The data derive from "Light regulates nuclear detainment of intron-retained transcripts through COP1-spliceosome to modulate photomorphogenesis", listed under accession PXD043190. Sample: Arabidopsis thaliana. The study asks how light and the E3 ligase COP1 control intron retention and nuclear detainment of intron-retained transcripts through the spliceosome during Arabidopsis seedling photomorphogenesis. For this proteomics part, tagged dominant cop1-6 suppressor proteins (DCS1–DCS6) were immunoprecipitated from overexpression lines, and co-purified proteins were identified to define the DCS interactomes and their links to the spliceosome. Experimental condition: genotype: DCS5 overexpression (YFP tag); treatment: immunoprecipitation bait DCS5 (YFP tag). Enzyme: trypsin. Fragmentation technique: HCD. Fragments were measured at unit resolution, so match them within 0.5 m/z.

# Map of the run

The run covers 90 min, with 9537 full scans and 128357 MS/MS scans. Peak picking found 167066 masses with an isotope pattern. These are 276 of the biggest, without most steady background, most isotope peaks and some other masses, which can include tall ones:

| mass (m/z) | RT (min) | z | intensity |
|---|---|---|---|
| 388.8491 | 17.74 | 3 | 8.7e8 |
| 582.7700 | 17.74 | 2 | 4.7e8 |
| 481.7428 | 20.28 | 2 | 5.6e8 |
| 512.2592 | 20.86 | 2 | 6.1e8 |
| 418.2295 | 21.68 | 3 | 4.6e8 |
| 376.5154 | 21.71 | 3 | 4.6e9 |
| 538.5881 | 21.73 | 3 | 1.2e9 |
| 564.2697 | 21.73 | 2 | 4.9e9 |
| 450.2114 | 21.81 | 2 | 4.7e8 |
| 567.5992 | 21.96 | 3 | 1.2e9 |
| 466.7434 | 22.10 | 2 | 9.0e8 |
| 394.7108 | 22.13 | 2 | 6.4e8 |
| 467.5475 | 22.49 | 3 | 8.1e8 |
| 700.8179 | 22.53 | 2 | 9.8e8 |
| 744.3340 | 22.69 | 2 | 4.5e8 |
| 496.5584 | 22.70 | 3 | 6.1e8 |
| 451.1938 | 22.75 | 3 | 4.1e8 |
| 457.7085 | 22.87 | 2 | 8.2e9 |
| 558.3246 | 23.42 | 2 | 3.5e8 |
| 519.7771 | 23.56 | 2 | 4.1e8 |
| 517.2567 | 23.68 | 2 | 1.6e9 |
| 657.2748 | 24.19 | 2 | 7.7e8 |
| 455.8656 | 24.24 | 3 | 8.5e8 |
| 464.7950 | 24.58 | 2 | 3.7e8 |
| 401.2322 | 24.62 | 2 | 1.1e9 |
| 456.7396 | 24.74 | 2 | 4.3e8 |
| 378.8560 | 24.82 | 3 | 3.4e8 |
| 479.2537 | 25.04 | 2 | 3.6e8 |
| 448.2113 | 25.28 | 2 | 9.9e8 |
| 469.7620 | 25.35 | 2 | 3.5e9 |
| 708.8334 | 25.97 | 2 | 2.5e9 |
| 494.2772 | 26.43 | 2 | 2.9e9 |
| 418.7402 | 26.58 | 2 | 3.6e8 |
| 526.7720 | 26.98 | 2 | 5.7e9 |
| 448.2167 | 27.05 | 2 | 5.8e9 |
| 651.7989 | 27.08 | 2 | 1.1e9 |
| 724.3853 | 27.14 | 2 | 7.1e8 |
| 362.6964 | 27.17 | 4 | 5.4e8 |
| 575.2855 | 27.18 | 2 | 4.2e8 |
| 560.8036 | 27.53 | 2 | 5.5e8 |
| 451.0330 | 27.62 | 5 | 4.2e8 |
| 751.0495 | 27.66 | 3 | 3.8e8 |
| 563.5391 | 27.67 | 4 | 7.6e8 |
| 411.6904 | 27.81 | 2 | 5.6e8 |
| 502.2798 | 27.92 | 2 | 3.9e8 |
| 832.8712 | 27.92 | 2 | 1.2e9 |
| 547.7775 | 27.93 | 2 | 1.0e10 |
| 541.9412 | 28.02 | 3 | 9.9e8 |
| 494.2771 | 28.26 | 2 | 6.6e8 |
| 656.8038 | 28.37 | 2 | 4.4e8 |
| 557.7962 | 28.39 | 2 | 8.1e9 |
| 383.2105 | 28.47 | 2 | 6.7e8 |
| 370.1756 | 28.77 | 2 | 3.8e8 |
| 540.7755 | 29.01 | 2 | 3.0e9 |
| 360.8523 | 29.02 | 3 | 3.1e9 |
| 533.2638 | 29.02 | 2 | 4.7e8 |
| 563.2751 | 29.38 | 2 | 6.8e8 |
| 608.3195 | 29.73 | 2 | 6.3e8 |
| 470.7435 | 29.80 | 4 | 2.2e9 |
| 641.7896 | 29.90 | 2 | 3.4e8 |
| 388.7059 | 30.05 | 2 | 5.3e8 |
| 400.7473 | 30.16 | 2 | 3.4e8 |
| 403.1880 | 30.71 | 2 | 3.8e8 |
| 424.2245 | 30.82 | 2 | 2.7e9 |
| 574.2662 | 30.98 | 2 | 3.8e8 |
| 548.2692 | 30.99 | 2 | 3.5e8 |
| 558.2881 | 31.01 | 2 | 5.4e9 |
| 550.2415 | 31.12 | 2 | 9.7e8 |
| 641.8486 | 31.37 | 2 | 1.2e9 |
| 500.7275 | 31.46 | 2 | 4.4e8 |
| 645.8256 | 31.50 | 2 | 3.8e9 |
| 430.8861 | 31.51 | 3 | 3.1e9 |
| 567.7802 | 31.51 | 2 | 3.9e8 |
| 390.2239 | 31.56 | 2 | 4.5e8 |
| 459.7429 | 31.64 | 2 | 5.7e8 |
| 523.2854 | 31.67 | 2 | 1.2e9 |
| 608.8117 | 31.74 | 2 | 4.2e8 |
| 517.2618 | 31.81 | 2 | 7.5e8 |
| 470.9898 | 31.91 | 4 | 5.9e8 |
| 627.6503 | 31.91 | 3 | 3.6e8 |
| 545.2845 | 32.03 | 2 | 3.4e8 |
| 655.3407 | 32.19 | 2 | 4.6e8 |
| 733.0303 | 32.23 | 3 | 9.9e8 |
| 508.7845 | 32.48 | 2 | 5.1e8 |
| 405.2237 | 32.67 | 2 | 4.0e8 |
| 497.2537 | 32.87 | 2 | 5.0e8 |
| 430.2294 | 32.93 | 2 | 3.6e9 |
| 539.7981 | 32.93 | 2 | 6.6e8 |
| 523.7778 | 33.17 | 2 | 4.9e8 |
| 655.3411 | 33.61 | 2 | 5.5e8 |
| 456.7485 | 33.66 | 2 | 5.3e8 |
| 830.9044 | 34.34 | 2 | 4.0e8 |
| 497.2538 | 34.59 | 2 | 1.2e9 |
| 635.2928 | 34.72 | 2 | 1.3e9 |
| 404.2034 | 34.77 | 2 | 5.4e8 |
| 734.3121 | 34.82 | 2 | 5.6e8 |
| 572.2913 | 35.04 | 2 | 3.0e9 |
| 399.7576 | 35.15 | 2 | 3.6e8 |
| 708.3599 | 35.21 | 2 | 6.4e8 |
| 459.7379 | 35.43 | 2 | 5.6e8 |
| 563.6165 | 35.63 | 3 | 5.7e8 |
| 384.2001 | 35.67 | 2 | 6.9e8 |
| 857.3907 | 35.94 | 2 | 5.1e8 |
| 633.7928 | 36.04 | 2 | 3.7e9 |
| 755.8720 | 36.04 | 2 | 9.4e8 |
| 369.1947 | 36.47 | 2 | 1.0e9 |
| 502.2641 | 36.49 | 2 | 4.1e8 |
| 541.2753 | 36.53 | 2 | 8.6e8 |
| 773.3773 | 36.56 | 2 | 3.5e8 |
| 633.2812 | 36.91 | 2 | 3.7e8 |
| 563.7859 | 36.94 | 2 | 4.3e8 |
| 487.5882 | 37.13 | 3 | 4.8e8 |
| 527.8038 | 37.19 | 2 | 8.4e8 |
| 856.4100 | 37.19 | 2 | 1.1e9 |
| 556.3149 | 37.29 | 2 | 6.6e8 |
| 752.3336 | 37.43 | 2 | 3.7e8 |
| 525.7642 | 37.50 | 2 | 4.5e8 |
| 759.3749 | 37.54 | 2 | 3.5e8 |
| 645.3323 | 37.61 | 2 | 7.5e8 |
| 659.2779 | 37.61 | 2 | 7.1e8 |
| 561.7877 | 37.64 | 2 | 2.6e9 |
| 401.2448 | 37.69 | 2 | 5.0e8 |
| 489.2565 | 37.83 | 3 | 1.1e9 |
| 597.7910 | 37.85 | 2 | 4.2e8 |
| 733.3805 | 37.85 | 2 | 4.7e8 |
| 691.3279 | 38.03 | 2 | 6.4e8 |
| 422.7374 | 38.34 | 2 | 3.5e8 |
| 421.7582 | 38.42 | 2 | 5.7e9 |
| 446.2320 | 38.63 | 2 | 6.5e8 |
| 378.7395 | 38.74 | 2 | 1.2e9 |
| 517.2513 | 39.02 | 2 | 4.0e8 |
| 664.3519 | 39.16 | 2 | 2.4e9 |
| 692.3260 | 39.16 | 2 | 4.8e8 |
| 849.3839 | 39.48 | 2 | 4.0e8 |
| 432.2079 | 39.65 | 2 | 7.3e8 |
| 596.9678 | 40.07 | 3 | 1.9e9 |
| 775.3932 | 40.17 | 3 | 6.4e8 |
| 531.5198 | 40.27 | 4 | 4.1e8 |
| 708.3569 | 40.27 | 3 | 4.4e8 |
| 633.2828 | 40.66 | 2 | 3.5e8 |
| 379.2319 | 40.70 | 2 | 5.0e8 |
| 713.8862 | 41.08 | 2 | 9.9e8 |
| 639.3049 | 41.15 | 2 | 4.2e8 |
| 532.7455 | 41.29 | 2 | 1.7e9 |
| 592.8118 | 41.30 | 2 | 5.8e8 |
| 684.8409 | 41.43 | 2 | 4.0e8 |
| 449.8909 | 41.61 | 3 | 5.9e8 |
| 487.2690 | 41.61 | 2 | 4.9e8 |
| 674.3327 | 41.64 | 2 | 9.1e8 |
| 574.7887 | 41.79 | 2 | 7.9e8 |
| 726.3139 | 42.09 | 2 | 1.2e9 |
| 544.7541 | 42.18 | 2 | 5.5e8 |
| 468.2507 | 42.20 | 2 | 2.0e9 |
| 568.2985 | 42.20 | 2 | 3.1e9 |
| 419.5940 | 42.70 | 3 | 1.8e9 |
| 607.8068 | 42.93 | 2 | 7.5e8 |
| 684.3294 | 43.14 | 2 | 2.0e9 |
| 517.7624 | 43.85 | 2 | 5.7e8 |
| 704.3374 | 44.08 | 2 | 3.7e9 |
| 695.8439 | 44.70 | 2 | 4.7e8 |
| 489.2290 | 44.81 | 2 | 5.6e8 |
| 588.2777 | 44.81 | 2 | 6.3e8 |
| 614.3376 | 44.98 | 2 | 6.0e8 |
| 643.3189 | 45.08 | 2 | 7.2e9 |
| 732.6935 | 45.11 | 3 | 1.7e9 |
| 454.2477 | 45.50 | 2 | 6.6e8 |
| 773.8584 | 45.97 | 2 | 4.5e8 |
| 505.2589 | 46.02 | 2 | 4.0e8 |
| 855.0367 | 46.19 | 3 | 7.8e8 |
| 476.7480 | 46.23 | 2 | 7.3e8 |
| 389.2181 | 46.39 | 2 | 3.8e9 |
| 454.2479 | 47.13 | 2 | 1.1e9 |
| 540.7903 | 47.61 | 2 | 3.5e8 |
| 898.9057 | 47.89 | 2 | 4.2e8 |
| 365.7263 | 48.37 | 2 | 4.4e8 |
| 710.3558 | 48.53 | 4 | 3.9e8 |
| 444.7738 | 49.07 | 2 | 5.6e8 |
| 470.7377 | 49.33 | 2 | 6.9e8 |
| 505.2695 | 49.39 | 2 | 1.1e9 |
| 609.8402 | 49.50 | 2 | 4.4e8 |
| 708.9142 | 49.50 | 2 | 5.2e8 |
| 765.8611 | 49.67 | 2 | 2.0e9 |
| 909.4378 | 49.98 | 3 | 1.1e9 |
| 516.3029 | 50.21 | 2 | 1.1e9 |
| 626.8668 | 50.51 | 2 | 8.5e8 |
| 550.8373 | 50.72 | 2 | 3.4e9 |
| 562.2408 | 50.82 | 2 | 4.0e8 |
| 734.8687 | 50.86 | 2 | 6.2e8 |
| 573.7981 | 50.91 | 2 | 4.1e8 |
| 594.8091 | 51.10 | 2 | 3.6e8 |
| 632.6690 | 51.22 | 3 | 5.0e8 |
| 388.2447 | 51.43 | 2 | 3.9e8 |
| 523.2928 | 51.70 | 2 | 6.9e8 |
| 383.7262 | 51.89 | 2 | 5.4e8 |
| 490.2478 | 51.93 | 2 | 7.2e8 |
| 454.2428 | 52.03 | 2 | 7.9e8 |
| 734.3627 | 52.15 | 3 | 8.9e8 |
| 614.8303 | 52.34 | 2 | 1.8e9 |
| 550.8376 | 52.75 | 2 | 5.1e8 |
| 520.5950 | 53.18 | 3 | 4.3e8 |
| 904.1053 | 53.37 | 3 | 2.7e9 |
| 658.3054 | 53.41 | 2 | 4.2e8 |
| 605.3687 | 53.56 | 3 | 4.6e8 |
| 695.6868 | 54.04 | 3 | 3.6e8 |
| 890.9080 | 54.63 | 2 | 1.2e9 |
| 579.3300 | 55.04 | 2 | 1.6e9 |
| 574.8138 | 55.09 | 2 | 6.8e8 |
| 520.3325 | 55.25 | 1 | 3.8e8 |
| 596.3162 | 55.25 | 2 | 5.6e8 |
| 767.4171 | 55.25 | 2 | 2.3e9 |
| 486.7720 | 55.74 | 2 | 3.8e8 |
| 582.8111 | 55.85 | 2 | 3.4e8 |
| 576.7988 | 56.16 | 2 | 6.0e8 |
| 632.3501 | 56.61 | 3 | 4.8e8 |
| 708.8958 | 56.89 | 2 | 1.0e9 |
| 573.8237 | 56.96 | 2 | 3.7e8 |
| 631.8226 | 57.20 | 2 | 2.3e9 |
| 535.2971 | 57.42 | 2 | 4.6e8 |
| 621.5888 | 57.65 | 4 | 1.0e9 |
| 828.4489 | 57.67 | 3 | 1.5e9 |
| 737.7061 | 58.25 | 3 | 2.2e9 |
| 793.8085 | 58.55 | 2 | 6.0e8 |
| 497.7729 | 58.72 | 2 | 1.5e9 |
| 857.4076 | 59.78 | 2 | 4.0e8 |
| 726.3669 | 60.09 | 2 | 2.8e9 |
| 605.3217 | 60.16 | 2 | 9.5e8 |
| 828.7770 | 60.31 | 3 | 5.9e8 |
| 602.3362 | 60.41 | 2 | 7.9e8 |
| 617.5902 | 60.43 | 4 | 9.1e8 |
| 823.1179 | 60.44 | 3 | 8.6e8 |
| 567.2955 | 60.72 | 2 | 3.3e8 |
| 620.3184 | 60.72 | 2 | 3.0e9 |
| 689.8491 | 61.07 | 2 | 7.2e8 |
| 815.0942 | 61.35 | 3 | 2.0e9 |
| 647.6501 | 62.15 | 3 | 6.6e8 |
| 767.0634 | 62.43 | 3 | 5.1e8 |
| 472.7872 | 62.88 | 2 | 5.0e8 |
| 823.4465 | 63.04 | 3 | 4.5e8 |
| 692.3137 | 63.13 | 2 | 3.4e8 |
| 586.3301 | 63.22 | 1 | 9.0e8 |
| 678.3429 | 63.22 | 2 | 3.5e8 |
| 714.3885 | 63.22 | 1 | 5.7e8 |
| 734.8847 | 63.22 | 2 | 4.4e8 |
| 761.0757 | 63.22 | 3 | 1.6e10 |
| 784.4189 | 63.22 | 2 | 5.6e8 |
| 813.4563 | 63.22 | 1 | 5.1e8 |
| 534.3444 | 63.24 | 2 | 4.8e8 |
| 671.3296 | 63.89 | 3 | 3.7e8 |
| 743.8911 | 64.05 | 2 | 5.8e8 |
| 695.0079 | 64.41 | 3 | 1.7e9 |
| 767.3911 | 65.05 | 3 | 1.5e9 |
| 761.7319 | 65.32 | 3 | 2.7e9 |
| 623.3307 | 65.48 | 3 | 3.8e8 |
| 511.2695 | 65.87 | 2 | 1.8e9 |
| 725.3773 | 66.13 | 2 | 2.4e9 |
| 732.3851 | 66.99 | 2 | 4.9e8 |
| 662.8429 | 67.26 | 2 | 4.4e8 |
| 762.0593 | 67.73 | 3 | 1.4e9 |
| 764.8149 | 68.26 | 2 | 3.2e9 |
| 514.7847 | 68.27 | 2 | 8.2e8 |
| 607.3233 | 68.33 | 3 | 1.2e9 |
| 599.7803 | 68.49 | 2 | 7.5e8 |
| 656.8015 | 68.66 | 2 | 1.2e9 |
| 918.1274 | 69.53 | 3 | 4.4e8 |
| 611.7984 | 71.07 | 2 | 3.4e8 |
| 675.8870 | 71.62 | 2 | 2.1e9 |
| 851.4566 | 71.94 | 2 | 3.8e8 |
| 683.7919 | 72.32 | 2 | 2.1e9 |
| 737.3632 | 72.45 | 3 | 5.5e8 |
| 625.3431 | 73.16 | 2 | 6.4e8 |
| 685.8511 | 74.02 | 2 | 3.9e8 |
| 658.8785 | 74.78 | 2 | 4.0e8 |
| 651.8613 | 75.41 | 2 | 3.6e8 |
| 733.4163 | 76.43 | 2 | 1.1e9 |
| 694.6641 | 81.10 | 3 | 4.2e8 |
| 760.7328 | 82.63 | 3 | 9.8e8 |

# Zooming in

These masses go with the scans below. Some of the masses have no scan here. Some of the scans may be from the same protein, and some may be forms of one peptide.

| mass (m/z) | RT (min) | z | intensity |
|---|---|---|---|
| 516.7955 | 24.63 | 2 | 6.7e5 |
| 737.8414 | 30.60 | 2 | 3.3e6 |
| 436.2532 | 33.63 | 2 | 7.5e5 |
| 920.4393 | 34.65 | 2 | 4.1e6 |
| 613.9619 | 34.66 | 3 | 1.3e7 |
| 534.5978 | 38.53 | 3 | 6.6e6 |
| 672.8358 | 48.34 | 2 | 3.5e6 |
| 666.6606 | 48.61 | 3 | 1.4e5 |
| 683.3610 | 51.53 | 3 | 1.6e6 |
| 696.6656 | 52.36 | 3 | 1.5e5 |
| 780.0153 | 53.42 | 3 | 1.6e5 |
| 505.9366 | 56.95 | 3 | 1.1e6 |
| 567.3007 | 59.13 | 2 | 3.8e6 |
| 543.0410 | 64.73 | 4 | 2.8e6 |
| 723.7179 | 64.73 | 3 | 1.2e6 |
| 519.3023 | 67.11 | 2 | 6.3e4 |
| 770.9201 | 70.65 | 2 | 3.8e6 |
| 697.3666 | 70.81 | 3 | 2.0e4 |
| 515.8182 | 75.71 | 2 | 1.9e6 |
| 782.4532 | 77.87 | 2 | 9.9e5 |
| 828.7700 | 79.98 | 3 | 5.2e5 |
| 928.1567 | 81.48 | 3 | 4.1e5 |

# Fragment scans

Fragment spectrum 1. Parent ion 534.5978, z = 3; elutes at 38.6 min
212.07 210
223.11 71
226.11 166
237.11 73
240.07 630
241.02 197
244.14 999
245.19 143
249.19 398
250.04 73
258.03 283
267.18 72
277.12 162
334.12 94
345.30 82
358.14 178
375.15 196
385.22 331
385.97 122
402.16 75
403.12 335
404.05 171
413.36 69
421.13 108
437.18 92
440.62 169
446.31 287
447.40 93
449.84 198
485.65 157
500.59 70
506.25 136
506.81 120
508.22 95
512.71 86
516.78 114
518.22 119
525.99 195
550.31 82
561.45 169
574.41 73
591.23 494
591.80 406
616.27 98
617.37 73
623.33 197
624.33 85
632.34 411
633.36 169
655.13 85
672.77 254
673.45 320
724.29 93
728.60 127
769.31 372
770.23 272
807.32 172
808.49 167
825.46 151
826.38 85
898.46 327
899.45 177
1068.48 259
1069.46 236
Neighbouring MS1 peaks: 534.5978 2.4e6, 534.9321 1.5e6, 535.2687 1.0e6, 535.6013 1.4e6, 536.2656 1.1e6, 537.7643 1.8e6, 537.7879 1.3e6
Putative IDs:
1) EQYLGLEHADTTPK	0.99
Protein: Ubiquitin C-terminal hydrolase 12 (UBP12, Q9FPT1)
Peak identities:
y2-H2O 226.11
b2-H2O 240.07
y2 244.14
b2 258.03
y3 345.30
y7^2+ 385.22
b3-H2O 403.12
b3 421.13
y4 446.31
y4 isotope 447.40
y8^2+ 449.84
y9^2+ or a4 506.25
b5 591.23
y11^2+ 591.80
y6 632.34
y6 isotope 633.36
y12^2+ 672.77
y7 769.31
y8 898.46
y8 isotope 899.45
y10 1068.48

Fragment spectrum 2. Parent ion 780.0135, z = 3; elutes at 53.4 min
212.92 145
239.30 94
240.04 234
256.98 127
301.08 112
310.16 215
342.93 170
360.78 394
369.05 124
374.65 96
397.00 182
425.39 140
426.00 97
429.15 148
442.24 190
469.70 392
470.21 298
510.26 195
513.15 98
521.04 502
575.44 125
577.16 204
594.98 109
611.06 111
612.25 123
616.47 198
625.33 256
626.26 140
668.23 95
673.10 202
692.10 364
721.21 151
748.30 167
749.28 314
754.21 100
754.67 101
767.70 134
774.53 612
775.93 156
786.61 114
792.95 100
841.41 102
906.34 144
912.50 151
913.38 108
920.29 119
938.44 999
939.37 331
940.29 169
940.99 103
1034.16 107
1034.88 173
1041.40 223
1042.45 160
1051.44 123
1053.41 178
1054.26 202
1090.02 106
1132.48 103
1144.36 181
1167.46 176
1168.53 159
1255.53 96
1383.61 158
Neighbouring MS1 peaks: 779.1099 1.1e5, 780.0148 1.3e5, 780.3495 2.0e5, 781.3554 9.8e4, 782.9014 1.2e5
Putative IDs:
1) QQEGWHYELNDPSEDISYK	0.99
Protein: Presequence protease 1, chloroplastic/mitochondrial (PREP1, Q9LJL3) (or a close relative)
Peak identities:
b2-NH3 240.04
b2 256.98
y2 310.16
y8^2+ 469.70
y4 510.26
b5-NH3 612.25
y5 625.33
y5 isotope 626.26
b6-H2O 748.30
b12^2+ 749.28
y6 754.21
b13^2+ 792.95
y7 841.41
y8 938.44
y8 isotope 939.37
y17^2+ or b8-NH3 1041.40
y9 1053.41
y10 1167.46
y10 isotope 1168.53

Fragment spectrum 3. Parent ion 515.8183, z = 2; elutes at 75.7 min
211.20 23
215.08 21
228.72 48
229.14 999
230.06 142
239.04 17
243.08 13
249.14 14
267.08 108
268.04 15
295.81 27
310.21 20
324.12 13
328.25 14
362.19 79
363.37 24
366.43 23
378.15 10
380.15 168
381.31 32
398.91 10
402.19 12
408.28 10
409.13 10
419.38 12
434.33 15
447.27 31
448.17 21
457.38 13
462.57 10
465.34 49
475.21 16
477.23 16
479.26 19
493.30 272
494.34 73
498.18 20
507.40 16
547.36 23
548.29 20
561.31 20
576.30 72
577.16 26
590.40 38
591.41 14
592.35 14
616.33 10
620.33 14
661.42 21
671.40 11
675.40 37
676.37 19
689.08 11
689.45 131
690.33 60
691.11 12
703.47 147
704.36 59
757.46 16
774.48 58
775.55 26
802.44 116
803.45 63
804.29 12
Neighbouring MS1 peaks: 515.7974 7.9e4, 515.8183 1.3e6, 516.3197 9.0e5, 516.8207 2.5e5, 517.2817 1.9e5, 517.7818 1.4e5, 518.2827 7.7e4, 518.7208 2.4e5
Putative IDs:
1) HELLPLVPL	0.99
Protein: Presequence protease 1, chloroplastic/mitochondrial (PREP1, Q9LJL3)
Peak identities:
y2-H2O 211.20
y2 229.14
b2 267.08
y3-H2O 310.21
b3-H2O 362.19
b3-H2O isotope 363.37
b3 380.15
b3 isotope 381.31
b4 493.30
b4 isotope 494.34
b5 590.40
b5 isotope 591.41
a6 675.40
b6 703.47
b6 isotope 704.36
a7 774.48
b7 802.44
b7 isotope 803.45

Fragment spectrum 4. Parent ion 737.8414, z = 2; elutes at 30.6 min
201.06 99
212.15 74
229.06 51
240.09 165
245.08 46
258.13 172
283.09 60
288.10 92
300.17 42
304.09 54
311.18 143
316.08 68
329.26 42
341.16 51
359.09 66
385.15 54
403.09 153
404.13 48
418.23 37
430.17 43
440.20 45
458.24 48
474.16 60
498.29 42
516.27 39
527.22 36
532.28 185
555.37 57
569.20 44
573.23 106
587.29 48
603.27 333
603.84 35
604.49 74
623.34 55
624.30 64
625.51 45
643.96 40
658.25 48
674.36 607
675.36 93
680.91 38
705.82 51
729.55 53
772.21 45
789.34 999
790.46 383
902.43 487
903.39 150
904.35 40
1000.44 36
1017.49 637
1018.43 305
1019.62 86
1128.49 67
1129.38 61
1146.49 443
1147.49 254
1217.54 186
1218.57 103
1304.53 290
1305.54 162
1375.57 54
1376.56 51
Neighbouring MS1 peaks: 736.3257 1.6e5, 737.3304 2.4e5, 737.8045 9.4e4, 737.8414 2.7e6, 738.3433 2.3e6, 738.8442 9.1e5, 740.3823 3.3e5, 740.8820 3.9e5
Putative IDs:
1) VASAEDIDAANNER	0.99
Protein: Presequence protease 1, chloroplastic/mitochondrial (PREP1, Q9LJL3)
Peak identities:
b3-H2O 240.09
b3 258.13
y2 304.09
b4-H2O 311.18
b4 329.26
y3 418.23
a5 430.17
b5-H2O 440.20
b5 458.24
y4 532.28
b6-H2O 555.37
b6 573.23
y5 603.27
y6 674.36
y6 isotope 675.36
y7 789.34
y7 isotope 790.46
y8 902.43
y8 isotope 903.39
y9-NH3 1000.44
y9 1017.49
y9 isotope 1018.43
y10-H2O 1128.49
y10 1146.49
y10 isotope 1147.49
y11 1217.54
y11 isotope 1218.57
y12 1304.53
y12 isotope 1305.54
y13 1375.57
y13 isotope 1376.56

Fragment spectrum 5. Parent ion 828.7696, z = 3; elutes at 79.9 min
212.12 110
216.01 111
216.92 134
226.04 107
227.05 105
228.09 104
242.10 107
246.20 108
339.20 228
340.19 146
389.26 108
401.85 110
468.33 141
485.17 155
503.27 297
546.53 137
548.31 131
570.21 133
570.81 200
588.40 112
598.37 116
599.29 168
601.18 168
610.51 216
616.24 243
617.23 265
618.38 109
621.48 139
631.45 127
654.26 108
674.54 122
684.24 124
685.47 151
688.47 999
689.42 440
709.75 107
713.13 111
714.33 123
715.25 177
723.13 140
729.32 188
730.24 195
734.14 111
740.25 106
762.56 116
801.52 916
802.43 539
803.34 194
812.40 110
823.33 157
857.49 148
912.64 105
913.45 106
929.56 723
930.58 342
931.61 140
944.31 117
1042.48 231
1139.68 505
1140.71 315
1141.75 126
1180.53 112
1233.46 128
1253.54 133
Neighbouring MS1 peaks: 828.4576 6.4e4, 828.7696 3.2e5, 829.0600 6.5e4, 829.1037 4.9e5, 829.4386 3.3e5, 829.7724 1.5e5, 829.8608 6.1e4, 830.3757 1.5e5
Putative IDs:
1) TDSQALLQSSAENPLQIGELLTR	0.99
Protein: Cell division protein FtsZ homolog 1, chloroplastic (FTSZ1, Q42545)
Peak identities:
y3 389.26
b5-H2O 485.17
b5 503.27
b6-NH3 599.29
b6 or b12^2+ 616.24
y5 631.45
y6 688.47
y6 isotope 689.42
b7 729.32
y7 801.52
y7 isotope 802.43
b8 857.49
y8 929.56
y8 isotope 930.58
y10 1139.68
y10 isotope 1140.71

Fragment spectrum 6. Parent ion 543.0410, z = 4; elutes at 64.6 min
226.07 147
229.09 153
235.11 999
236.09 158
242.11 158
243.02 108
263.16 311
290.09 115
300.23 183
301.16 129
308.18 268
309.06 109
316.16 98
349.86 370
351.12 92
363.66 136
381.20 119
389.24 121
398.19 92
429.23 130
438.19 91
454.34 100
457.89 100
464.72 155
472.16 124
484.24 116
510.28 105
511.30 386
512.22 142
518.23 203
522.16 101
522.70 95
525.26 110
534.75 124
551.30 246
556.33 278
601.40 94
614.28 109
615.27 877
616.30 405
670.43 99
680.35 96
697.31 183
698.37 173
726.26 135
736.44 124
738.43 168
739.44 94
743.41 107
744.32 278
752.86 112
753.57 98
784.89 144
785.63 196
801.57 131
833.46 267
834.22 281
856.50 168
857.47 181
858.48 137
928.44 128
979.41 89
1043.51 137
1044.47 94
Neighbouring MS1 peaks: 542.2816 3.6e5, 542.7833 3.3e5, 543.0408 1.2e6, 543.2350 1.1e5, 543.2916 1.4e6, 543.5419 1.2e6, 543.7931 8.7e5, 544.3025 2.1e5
Putative IDs:
1) YVLKPPPFALDALEPHM[Oxidation]SK	0.99
Protein: Superoxide dismutase [Fe] 1, chloroplastic (FSD1, P21276)
Peak identities:
a2 235.11
b2 263.16
y5^2+ 308.18
b6^2+ 349.86
y3 381.20
b7^2+ 398.19
y7^2+ 429.23
y4 518.23
y9^2+ 522.16
b5 601.40
y11^2+ 614.28
y5 615.27
y5 isotope 616.30
a6 670.43
y13^2+ 736.44
y6 744.32
y14^2+ 784.89
y15^2+ 833.46
y7 857.47
y8 928.44
y9 1043.51
y9 isotope 1044.47

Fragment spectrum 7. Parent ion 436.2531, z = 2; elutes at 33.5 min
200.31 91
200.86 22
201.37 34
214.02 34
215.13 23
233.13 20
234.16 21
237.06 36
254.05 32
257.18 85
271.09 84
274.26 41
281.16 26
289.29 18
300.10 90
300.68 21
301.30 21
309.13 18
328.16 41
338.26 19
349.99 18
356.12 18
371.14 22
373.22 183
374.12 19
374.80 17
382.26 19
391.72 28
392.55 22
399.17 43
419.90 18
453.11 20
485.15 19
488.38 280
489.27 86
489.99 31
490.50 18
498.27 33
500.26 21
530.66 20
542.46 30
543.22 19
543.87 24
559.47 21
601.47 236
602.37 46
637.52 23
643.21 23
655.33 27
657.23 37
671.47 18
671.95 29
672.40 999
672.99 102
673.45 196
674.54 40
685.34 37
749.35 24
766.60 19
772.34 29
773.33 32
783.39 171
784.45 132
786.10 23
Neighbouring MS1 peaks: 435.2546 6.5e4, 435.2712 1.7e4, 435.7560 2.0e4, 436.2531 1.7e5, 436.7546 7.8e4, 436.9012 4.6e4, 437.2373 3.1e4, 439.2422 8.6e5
Putative IDs:
1) AQAIDVVR	0.99
Protein: Presequence protease 1, chloroplastic/mitochondrial (PREP1, Q9LJL3)
Peak identities:
b2 200.31
b3-NH3 254.05
y2-NH3 257.18
b3 271.09
y2 274.26
y3 373.22
y3 isotope 374.12
y4 488.38
y4 isotope 489.27
y5 601.47
y5 isotope 602.37
y6 672.40
y7-NH3 783.39

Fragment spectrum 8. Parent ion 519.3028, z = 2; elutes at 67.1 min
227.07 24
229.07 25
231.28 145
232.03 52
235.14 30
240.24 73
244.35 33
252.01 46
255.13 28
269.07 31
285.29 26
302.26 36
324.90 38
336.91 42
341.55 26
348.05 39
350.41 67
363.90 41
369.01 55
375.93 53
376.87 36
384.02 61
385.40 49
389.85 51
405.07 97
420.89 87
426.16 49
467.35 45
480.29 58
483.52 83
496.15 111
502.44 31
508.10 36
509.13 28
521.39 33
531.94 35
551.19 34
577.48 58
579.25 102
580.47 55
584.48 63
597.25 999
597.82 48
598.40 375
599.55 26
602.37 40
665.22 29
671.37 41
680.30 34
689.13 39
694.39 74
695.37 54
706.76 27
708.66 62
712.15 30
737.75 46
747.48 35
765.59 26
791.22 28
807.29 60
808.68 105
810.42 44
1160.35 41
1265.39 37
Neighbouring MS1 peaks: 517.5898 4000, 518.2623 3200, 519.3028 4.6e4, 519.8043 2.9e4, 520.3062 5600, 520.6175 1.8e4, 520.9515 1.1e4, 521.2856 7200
Putative IDs:
1) TPNAVNPLVL	0.95
Protein: Superoxide dismutase [Fe] 1, chloroplastic (FSD1, P21276)
Peak identities:
y2 231.28
a3 285.29
b5 483.52
b6-H2O 579.25
b6 597.25
b7 694.39
b8 807.29

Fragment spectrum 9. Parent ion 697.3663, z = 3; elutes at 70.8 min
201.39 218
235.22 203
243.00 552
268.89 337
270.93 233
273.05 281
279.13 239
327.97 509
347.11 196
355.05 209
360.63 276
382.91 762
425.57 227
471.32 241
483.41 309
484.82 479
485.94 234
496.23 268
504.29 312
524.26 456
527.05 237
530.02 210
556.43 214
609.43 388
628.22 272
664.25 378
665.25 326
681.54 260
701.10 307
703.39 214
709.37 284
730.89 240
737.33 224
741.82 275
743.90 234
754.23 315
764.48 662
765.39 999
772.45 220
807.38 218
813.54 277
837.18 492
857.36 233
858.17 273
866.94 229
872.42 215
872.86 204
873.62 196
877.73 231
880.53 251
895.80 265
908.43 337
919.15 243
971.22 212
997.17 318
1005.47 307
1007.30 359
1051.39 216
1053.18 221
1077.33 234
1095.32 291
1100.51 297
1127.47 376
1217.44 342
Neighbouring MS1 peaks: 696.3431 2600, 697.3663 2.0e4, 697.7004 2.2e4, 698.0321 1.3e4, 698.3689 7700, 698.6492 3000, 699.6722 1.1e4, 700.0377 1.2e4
Putative IDs:
1) SLSLDNNQVNQIPDGLLIH	0.99
Protein: Uncharacterized protein F13G24.110 (F13G24.110, Q9SD93)
Peak identities:
y2 268.89
b12^2+ 664.25
b13-H2O^2+ 703.39
y13^2+ 730.89
y7 764.48
b8 872.42
b9 971.22
y9 1005.47

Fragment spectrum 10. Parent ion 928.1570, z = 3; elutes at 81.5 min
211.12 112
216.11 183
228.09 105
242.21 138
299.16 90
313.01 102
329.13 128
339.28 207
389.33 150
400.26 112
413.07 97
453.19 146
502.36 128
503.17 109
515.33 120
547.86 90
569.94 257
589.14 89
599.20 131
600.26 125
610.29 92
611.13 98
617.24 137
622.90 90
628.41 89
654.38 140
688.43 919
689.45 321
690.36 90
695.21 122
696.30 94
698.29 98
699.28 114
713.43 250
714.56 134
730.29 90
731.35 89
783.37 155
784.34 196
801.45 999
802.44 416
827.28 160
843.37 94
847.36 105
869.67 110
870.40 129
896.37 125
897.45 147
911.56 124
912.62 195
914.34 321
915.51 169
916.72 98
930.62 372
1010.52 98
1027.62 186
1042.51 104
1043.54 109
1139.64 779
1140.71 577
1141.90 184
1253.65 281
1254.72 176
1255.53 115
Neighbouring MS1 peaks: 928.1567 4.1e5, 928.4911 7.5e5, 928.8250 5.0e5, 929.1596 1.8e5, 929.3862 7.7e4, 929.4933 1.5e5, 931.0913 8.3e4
Compared with scan 5, the neutral mass is about 298.16 Da heavier. Shared peaks include that scan's y3, y6 and y10. Shifted by that mass: that scan's b7 to 1027.62 (b10 here).
Putative IDs:
1) AINTDSQALLQSSAENPLQIGELLTR	0.99
Protein: Cell division protein FtsZ homolog 1, chloroplastic (FTSZ1, Q42545)
Peak identities:
b3 299.16
y3 389.33
b4 400.26
y4 502.36
b5 515.33
y6 688.43
y6 isotope 689.45
b7 730.29
b8-H2O or y7-H2O 783.37
b8-NH3 or y7-NH3 784.34
y7 or b8 801.45
b9-H2O 896.37
b9-NH3 897.45
y8-H2O 911.56
b9 914.34
b9 isotope 915.51
b10-NH3 1010.52
b10 1027.62
y9 1042.51
y10 1139.64
y10 isotope 1140.71
y11 1253.65
y11 isotope 1254.72

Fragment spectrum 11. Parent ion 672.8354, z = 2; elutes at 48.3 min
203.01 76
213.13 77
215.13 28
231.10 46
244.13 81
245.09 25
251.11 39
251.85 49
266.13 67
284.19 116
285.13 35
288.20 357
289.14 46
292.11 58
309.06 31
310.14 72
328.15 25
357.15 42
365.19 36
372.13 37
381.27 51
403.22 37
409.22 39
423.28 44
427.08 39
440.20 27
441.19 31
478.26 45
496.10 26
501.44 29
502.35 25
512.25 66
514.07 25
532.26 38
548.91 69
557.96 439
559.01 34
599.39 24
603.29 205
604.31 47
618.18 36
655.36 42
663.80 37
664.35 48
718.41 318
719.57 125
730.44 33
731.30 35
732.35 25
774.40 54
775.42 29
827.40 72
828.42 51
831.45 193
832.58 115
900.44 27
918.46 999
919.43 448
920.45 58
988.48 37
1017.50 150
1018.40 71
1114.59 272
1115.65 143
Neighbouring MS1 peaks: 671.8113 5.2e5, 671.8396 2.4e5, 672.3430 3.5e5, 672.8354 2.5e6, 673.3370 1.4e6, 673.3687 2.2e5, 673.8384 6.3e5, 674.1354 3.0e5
Putative IDs:
1) ETPVSLDAEDIR	0.99
Protein: Glucose-6-phosphate 1-dehydrogenase 2, chloroplastic (G6PD2, Q9FY99) (or a close relative)
Peak identities:
b2-H2O 213.13
b2 231.10
y2 288.20
b3-H2O 310.14
b3 328.15
y3 403.22
b4-H2O 409.22
y4 532.26
y10^2+ 557.96
y5 603.29
y5 isotope 604.31
y6 718.41
y6 isotope 719.57
y7 831.45
y7 isotope 832.58
y8-H2O 900.44
y8 918.46
y8 isotope 919.43
y9 1017.50
y9 isotope 1018.40
y10 1114.59
y10 isotope 1115.65

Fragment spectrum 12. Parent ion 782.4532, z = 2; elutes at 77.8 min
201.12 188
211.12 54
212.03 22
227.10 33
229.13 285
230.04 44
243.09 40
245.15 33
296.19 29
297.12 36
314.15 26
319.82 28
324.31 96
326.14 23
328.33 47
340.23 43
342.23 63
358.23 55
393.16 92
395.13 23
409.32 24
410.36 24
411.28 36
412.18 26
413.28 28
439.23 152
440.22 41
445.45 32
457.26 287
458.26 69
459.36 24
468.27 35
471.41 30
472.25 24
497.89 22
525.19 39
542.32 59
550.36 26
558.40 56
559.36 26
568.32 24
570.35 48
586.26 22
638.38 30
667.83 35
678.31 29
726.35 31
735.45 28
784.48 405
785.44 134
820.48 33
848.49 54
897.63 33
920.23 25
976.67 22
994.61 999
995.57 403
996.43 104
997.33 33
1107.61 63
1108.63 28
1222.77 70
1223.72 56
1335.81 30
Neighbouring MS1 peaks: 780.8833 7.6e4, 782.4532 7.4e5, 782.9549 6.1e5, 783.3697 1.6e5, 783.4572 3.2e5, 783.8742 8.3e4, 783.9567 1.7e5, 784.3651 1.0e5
Putative IDs:
1) EVLDIPLPELQGLK	0.99
Protein: Ubiquitin C-terminal hydrolase 12 (UBP12, Q9FPT1) (or a close relative)
Peak identities:
a2 201.12
b2-H2O 211.12
b2 229.13
a3 314.15
b3-H2O 324.31
b3 342.23
y7^2+ 393.16
b4-H2O 439.23
b4-H2O isotope 440.22
y4 445.45
b4 457.26
b4 isotope 458.26
y9^2+ 497.89
a5 542.32
y5 558.40
y5 isotope 559.36
b5 570.35
y7 784.48
y7 isotope 785.44
y8 897.63
y9-H2O 976.67
y9 994.61
y9 isotope 995.57
y10 1107.61
y10 isotope 1108.63
y11 1222.77
y11 isotope 1223.72
y12 1335.81

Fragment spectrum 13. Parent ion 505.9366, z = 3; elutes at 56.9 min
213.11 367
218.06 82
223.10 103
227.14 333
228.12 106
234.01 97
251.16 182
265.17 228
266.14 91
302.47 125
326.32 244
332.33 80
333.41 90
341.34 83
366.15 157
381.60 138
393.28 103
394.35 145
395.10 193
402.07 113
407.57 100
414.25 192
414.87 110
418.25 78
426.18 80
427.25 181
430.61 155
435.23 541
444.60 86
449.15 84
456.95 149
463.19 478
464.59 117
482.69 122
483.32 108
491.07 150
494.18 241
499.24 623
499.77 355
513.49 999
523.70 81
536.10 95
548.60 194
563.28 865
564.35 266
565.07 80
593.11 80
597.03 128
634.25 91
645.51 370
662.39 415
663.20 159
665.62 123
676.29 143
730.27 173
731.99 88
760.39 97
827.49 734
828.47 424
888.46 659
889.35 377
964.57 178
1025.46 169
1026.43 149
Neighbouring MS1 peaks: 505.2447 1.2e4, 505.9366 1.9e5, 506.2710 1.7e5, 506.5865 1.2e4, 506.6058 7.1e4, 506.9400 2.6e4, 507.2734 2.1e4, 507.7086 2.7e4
Putative IDs:
1) LLPDLHPAEQHVF	0.99
Protein: Mitochondrial import inner membrane translocase subunit TIM50 (TIM50, Q8VYE2)
Peak identities:
b2 227.14
y2 265.17
y6^2+ 366.15
y3 402.07
y7^2+ 414.25
b11^3+ 418.25
y8^2+ 482.69
b9^2+ 494.18
y10^2+ 597.03
y11^2+ 645.51
y6 730.27
y7 827.49
y7 isotope 828.47
y8 964.57

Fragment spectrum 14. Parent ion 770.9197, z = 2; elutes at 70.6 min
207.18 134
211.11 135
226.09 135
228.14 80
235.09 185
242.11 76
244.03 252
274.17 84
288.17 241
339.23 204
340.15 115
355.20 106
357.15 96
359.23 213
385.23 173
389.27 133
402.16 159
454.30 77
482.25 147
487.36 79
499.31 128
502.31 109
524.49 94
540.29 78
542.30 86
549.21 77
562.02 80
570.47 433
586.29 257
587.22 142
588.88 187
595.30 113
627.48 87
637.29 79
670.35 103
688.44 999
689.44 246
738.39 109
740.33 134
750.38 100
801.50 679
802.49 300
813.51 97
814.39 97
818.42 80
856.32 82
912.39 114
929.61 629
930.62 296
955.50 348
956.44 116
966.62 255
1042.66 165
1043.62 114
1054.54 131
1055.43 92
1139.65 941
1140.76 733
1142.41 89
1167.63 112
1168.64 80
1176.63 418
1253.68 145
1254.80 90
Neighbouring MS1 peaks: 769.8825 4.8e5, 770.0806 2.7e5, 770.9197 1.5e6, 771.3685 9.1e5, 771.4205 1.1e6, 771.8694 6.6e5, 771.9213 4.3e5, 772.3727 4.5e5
Against scan 5, this peptide measures about 943.46 Da lighter. The peaks in common include that scan's y3, y6, y7, y8 and y10.
Putative IDs:
1) SAENPLQIGELLTR	0.99
Protein: Cell division protein FtsZ homolog 1, chloroplastic (FTSZ1, Q42545)
Peak identities:
b3 288.17
b4-NH3 385.23
y3 389.27
b4 402.16
b5-NH3 482.25
b5 499.31
y4 502.31
y10^2+ 570.47
b6-NH3 595.30
y11^2+ 627.48
y6 688.44
y6 isotope 689.44
b7 740.33
y7 801.50
y7 isotope 802.49
y8 929.61
y8 isotope 930.62
y9 1042.66
y9 isotope 1043.62
y10 1139.65
y10 isotope 1140.76
y11 1253.68
y11 isotope 1254.80

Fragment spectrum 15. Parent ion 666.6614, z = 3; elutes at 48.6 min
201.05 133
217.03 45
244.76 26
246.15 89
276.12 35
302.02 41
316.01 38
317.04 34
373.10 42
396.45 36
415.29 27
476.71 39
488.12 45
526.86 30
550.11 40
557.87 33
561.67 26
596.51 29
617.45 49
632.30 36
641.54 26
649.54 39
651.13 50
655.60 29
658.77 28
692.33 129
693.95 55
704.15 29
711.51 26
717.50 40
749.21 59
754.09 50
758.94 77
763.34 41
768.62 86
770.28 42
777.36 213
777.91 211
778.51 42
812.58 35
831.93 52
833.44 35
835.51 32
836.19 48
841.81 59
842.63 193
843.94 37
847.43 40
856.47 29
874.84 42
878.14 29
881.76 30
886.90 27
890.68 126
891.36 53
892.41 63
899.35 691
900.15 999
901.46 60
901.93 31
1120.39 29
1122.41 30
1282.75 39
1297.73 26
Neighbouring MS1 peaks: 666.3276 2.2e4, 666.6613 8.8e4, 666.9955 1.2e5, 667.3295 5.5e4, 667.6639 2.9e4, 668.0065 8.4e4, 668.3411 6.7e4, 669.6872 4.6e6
Putative IDs: unassigned

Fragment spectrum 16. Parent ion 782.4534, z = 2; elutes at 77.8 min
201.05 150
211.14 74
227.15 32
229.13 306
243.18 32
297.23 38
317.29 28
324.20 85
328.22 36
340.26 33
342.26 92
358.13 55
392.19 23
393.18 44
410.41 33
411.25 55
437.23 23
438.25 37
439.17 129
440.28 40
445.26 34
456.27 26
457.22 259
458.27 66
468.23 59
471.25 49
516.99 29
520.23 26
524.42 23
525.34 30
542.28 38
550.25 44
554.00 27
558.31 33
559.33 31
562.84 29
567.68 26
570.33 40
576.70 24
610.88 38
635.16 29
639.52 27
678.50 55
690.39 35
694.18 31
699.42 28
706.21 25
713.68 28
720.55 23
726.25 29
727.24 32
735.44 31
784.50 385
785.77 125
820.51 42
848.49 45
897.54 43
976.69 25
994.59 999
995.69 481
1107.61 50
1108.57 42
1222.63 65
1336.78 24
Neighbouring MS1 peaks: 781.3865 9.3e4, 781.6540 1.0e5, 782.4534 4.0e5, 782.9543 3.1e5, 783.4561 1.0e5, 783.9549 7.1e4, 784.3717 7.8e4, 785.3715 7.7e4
Same precursor as scan 12 and at about the same time. Shared peaks include scan 12's b5, y4, y5, y7, y8, y9, y10 and y11.
Putative IDs:
1) EVLDIPLPELQGLK	0.99
Protein: Ubiquitin C-terminal hydrolase 12 (UBP12, Q9FPT1) (or a close relative)
Peak identities:
a2 201.05
b2-H2O 211.14
b2 229.13
y2-NH3 243.18
y3 317.29
b3-H2O 324.20
b3 342.26
b4-H2O 439.17
b4-H2O isotope 440.28
y4 445.26
b4 457.22
b4 isotope 458.27
a5 542.28
y5 558.31
b5 570.33
y7 784.50
y8 897.54
y9 994.59
y9 isotope 995.69
y10 1107.61
y10 isotope 1108.57
y11 1222.63

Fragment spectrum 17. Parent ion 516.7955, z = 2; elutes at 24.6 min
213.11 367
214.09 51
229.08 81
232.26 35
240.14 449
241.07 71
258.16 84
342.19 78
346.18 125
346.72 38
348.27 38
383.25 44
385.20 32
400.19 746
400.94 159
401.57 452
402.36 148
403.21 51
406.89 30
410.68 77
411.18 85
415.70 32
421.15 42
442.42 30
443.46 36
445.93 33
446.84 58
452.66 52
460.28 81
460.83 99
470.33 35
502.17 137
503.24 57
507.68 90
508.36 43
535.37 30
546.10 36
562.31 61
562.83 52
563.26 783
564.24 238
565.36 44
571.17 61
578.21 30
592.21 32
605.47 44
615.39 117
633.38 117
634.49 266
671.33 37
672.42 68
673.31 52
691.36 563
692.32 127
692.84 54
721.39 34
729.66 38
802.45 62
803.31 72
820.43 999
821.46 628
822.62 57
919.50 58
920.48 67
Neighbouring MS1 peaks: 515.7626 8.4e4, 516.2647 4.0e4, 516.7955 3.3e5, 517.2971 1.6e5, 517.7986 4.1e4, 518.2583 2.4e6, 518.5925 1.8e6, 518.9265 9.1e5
Putative IDs:
1) LVEKYPAGR	0.99
Protein: Presequence protease 1, chloroplastic/mitochondrial (PREP1, Q9LJL3)
Peak identities:
b2 213.11
b3 342.19
y6^2+ 346.18
y4-NH3 383.25
y4 400.19
y7^2+ 411.18
y8^2+ 460.28
b4 470.33
precursor-H2O^2+ 507.68
y5 563.26
y5 isotope 564.24
b5-H2O 615.39
b5 633.38
y6 691.36
y6 isotope 692.32
y7-H2O 802.45
y7 820.43
y7 isotope 821.46
y8 919.50

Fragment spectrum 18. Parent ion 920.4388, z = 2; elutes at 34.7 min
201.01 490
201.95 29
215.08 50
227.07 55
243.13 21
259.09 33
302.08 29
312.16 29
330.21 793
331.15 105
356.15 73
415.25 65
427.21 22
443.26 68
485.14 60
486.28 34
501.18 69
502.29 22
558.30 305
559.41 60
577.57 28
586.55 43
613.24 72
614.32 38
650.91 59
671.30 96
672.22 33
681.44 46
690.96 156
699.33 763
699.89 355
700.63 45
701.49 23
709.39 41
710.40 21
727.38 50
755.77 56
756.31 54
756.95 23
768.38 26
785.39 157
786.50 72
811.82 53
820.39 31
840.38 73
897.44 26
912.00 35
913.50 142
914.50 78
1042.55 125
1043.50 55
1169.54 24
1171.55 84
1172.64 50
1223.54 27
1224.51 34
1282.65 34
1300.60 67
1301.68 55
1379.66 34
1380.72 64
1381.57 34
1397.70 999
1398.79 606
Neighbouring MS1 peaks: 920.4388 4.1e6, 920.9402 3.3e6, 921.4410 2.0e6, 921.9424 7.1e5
Putative IDs:
1) AEEIPEEEKNIGPNDR	0.99
Protein: Ubiquitin C-terminal hydrolase 12 (UBP12, Q9FPT1) (or a close relative)
Peak identities:
b2 201.01
a3 302.08
b3-H2O 312.16
b3 330.21
a4 415.25
b4 443.26
y4 501.18
y4 isotope 502.29
y5 558.30
y5 isotope 559.41
y11^2+ 650.91
y6 671.30
y6 isotope 672.22
y12^2+ 699.33
y7-NH3 768.38
y7 785.39
y7 isotope 786.50
y14^2+ 820.39
y8 913.50
y8 isotope 914.50
y9 1042.55
y9 isotope 1043.50
b10 1169.54
y10 1171.55
y10 isotope 1172.64
y11 1300.60
y11 isotope 1301.68
y12-H2O 1379.66
y12-NH3 1380.72
y12-NH3 isotope 1381.57
y12 1397.70
y12 isotope 1398.79

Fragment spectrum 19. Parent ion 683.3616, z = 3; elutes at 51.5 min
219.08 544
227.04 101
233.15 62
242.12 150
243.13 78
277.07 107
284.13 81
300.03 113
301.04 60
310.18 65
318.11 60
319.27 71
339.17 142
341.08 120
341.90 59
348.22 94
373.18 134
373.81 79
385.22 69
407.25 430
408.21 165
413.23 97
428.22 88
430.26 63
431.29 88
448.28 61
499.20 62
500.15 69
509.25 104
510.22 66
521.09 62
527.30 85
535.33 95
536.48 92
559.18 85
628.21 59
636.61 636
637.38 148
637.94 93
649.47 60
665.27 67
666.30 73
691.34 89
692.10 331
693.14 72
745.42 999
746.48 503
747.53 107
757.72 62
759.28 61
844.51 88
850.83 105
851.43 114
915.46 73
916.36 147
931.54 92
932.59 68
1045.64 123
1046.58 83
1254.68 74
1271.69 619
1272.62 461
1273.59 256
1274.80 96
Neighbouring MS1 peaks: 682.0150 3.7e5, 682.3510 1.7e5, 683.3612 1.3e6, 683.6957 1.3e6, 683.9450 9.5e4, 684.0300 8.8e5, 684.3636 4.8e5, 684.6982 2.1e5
Putative IDs:
1) AFESTLQPENSVPIKPYK	0.99
Protein: Mitochondrial import inner membrane translocase subunit TIM50 (TIM50, Q8VYE2)
Peak identities:
b2 219.08
y2 310.18
b3 348.22
y6^2+ 373.18
y3 407.25
y3 isotope 408.21
y4 535.33
b10^2+ 559.18
y11^2+ 636.61
y12-H2O^2+ 691.34
b13-H2O^2+ or y12-NH3^2+ 692.10
y6 745.42
y6 isotope 746.48
b7-H2O 759.28
y7 844.51
y15^2+ 851.43
y16^2+ 915.46
y8 931.54
y8 isotope 932.59
y9 1045.64
y9 isotope 1046.58
y11-NH3 1254.68
y11 1271.69
y11 isotope 1272.62

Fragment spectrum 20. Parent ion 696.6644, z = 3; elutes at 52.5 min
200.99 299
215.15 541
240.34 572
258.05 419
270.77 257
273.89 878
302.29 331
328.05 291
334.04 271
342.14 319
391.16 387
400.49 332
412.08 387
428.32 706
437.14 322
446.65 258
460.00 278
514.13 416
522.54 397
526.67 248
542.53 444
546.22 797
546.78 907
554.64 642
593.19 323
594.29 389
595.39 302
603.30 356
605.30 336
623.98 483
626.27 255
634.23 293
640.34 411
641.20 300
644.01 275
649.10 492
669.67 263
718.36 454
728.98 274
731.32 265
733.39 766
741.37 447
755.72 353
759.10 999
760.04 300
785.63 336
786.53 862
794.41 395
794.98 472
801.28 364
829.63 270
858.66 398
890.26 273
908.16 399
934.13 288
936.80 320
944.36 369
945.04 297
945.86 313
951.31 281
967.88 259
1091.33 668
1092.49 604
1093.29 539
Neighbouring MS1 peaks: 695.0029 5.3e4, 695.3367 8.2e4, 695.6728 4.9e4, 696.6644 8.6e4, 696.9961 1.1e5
Putative IDs:
1) SADVPTSAAPVPM[Oxidation]EIDVDEK via the M+1 peak	0.99
Protein: E3 ubiquitin-protein ligase UPL1 (UPL1, Q8GY23)
Peak identities:
b3 273.89
y3 391.16
y5 605.30
y11^2+ 644.01
y6 718.36
b8 728.98
y14^2+ 759.10
y9 1091.33

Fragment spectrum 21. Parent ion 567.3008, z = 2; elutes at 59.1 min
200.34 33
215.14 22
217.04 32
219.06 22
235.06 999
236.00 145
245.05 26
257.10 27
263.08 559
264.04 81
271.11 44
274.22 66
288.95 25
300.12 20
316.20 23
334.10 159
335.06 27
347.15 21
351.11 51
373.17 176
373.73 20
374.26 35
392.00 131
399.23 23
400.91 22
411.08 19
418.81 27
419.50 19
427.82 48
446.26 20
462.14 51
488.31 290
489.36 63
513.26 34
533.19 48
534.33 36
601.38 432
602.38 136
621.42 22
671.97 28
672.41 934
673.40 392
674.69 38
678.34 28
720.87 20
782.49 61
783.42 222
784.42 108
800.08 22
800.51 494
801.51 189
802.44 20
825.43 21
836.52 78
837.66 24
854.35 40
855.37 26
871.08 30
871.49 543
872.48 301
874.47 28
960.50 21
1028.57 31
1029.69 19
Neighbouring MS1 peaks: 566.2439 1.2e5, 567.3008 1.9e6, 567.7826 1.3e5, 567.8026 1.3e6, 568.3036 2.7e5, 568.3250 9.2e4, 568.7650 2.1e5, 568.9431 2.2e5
Compared with scan 7, this peptide measures about 262.10 Da heavier. The peaks in common include that scan's y2, y3, y4, y5 and y6. Moved by the same mass: scan 7's b2 to 462.14 (b4 here), b3 to 533.19 (b5 here).
Putative IDs:
1) DFAQAIDVVR	0.99
Protein: Presequence protease 1, chloroplastic/mitochondrial (PREP1, Q9LJL3)
Peak identities:
a2 235.06
b2-H2O 245.05
y2-NH3 257.10
b2 263.08
y2 274.22
b3-H2O 316.20
b3 334.10
y3 373.17
y7-H2O^2+ 392.00
b4 462.14
y4 488.31
y4 isotope 489.36
b5 533.19
y5 601.38
y5 isotope 602.38
y6 672.41
y6 isotope 673.40
y7-H2O 782.49
y7-NH3 783.42
y7-NH3 isotope 784.42
y7 800.51
y7 isotope 801.51
y8 871.49
y8 isotope 872.48

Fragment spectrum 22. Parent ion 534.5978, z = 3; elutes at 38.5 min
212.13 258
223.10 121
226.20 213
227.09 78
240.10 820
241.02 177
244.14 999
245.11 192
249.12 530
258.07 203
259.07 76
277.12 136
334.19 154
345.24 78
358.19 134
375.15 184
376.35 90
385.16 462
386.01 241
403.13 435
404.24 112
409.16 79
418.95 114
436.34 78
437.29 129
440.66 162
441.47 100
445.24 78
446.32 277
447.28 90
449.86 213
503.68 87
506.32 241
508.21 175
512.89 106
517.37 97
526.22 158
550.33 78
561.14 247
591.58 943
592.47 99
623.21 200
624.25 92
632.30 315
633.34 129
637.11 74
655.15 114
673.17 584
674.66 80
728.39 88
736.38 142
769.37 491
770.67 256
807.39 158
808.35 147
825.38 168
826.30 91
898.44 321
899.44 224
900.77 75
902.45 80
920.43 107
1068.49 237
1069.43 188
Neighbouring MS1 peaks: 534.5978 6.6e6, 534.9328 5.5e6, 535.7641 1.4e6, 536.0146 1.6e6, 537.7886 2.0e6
Same precursor as scan 1 and at about the same time. The peaks in common include that scan's y6, y7, y7^2+, y8, y8^2+, y10, y11^2+ and y12^2+.
Putative IDs:
1) EQYLGLEHADTTPK	0.99
Protein: Ubiquitin C-terminal hydrolase 12 (UBP12, Q9FPT1)
Peak identities:
b2-H2O 240.10
y2 244.14
b2 258.07
y3 345.24
y7^2+ 385.16
b3-H2O 403.13
b3-H2O isotope 404.24
y4 446.32
y4 isotope 447.28
y8^2+ 449.86
y9^2+ 506.32
y5 561.14
y11^2+ 591.58
y6 632.30
y6 isotope 633.34
y12^2+ 673.17
y7 769.37
y8 898.44
y8 isotope 899.44
y10 1068.49
y10 isotope 1069.43

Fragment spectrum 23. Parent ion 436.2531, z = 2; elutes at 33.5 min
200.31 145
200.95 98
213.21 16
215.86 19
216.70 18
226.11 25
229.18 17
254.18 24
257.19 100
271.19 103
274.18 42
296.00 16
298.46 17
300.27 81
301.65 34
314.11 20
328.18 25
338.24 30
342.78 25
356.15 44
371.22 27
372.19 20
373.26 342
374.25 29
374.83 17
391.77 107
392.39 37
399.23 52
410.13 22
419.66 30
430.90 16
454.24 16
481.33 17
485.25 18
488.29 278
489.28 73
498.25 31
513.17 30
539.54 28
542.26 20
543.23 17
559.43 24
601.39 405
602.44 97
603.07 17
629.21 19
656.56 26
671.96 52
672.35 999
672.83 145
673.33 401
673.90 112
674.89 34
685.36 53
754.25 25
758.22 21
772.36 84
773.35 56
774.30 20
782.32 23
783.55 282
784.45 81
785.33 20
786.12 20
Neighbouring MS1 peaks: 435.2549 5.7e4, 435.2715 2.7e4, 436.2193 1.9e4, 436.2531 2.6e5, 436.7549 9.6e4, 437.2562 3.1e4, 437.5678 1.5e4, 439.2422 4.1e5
The same precursor as scan 7 and at about the same time. The peaks in common include scan 7's b3, y2, y3, y4, y5 and y6.
Putative IDs:
1) AQAIDVVR	0.99
Protein: Presequence protease 1, chloroplastic/mitochondrial (PREP1, Q9LJL3)
Peak identities:
b3-NH3 254.18
y2-NH3 257.19
b3 271.19
y2 274.18
y3 373.26
y3 isotope 374.25
y7-H2O^2+ 391.77
y4 488.29
y4 isotope 489.28
y5 601.39
y5 isotope 602.44
y6 672.35

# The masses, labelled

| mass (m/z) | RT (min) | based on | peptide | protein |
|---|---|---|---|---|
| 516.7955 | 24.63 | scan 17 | LVEKYPAGR | PREP1 |
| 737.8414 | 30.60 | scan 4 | VASAEDIDAANNER | PREP1 |
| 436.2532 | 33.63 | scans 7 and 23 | AQAIDVVR | PREP1 |
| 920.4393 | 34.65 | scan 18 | AEEIPEEEKNIGPNDR | UBP12 (or a close relative) |
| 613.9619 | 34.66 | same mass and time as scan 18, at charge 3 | AEEIPEEEKNIGPNDR | UBP12 (or a close relative) |
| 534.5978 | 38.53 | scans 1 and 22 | EQYLGLEHADTTPK | UBP12 |
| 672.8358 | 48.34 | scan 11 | ETPVSLDAEDIR | G6PD2 (or a close relative) |
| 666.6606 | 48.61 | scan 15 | not assigned | - |
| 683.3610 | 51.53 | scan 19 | AFESTLQPENSVPIKPYK | TIM50 |
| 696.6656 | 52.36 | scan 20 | SADVPTSAAPVPM[Oxidation]EIDVDEK via the M+1 peak | UPL1 |
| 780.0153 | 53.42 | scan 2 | QQEGWHYELNDPSEDISYK | PREP1 (or a close relative) |
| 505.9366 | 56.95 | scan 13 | LLPDLHPAEQHVF | TIM50 |
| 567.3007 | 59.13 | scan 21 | DFAQAIDVVR | PREP1 |
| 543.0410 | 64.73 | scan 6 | YVLKPPPFALDALEPHM[Oxidation]SK | FSD1 |
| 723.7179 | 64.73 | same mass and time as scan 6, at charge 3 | YVLKPPPFALDALEPHM[Oxidation]SK | FSD1 |
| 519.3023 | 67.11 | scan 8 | TPNAVNPLVL | FSD1 |
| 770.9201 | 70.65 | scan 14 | SAENPLQIGELLTR | FTSZ1 |
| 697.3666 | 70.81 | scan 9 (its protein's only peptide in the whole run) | SLSLDNNQVNQIPDGLLIH | F13G24.110 (rests on one peptide) |
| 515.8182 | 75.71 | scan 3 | HELLPLVPL | PREP1 |
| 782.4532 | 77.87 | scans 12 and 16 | EVLDIPLPELQGLK | UBP12 (or a close relative) |
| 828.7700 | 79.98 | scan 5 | TDSQALLQSSAENPLQIGELLTR | FTSZ1 |
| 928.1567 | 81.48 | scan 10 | AINTDSQALLQSSAENPLQIGELLTR | FTSZ1 |

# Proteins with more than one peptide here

- Scans 1, 12, 16, 18 and 22: 3 peptides of Ubiquitin C-terminal hydrolase 12 (UBP12, Q9FPT1). These scans cover residues 888-901, 980-995 and 1083-1096 of its 1116 residues. 2 of the peptides could also come from a close relative.
- Scans 2, 3, 4, 7, 17, 21 and 23: 6 peptides of Presequence protease 1, chloroplastic/mitochondrial (PREP1, Q9LJL3). These scans cover residues 238-256, 367-375, 673-681, 1040-1049 and 1057-1070 of its 1080 residues. 1 of the peptides could also come from a close relative.
- Scans 5, 10 and 14: 3 peptides of Cell division protein FtsZ homolog 1, chloroplastic (FTSZ1, Q42545). These scans cover residues 104-129 of its 433 residues.
- Scans 6 and 8: 2 peptides of Superoxide dismutase [Fe] 1, chloroplastic (FSD1, P21276). These scans cover residues 11-29 and 151-160 of its 212 residues.
- Scans 13 and 19: 2 peptides of Mitochondrial import inner membrane translocase subunit TIM50 (TIM50, Q8VYE2). These scans cover residues 179-191 and 294-311 of its 376 residues.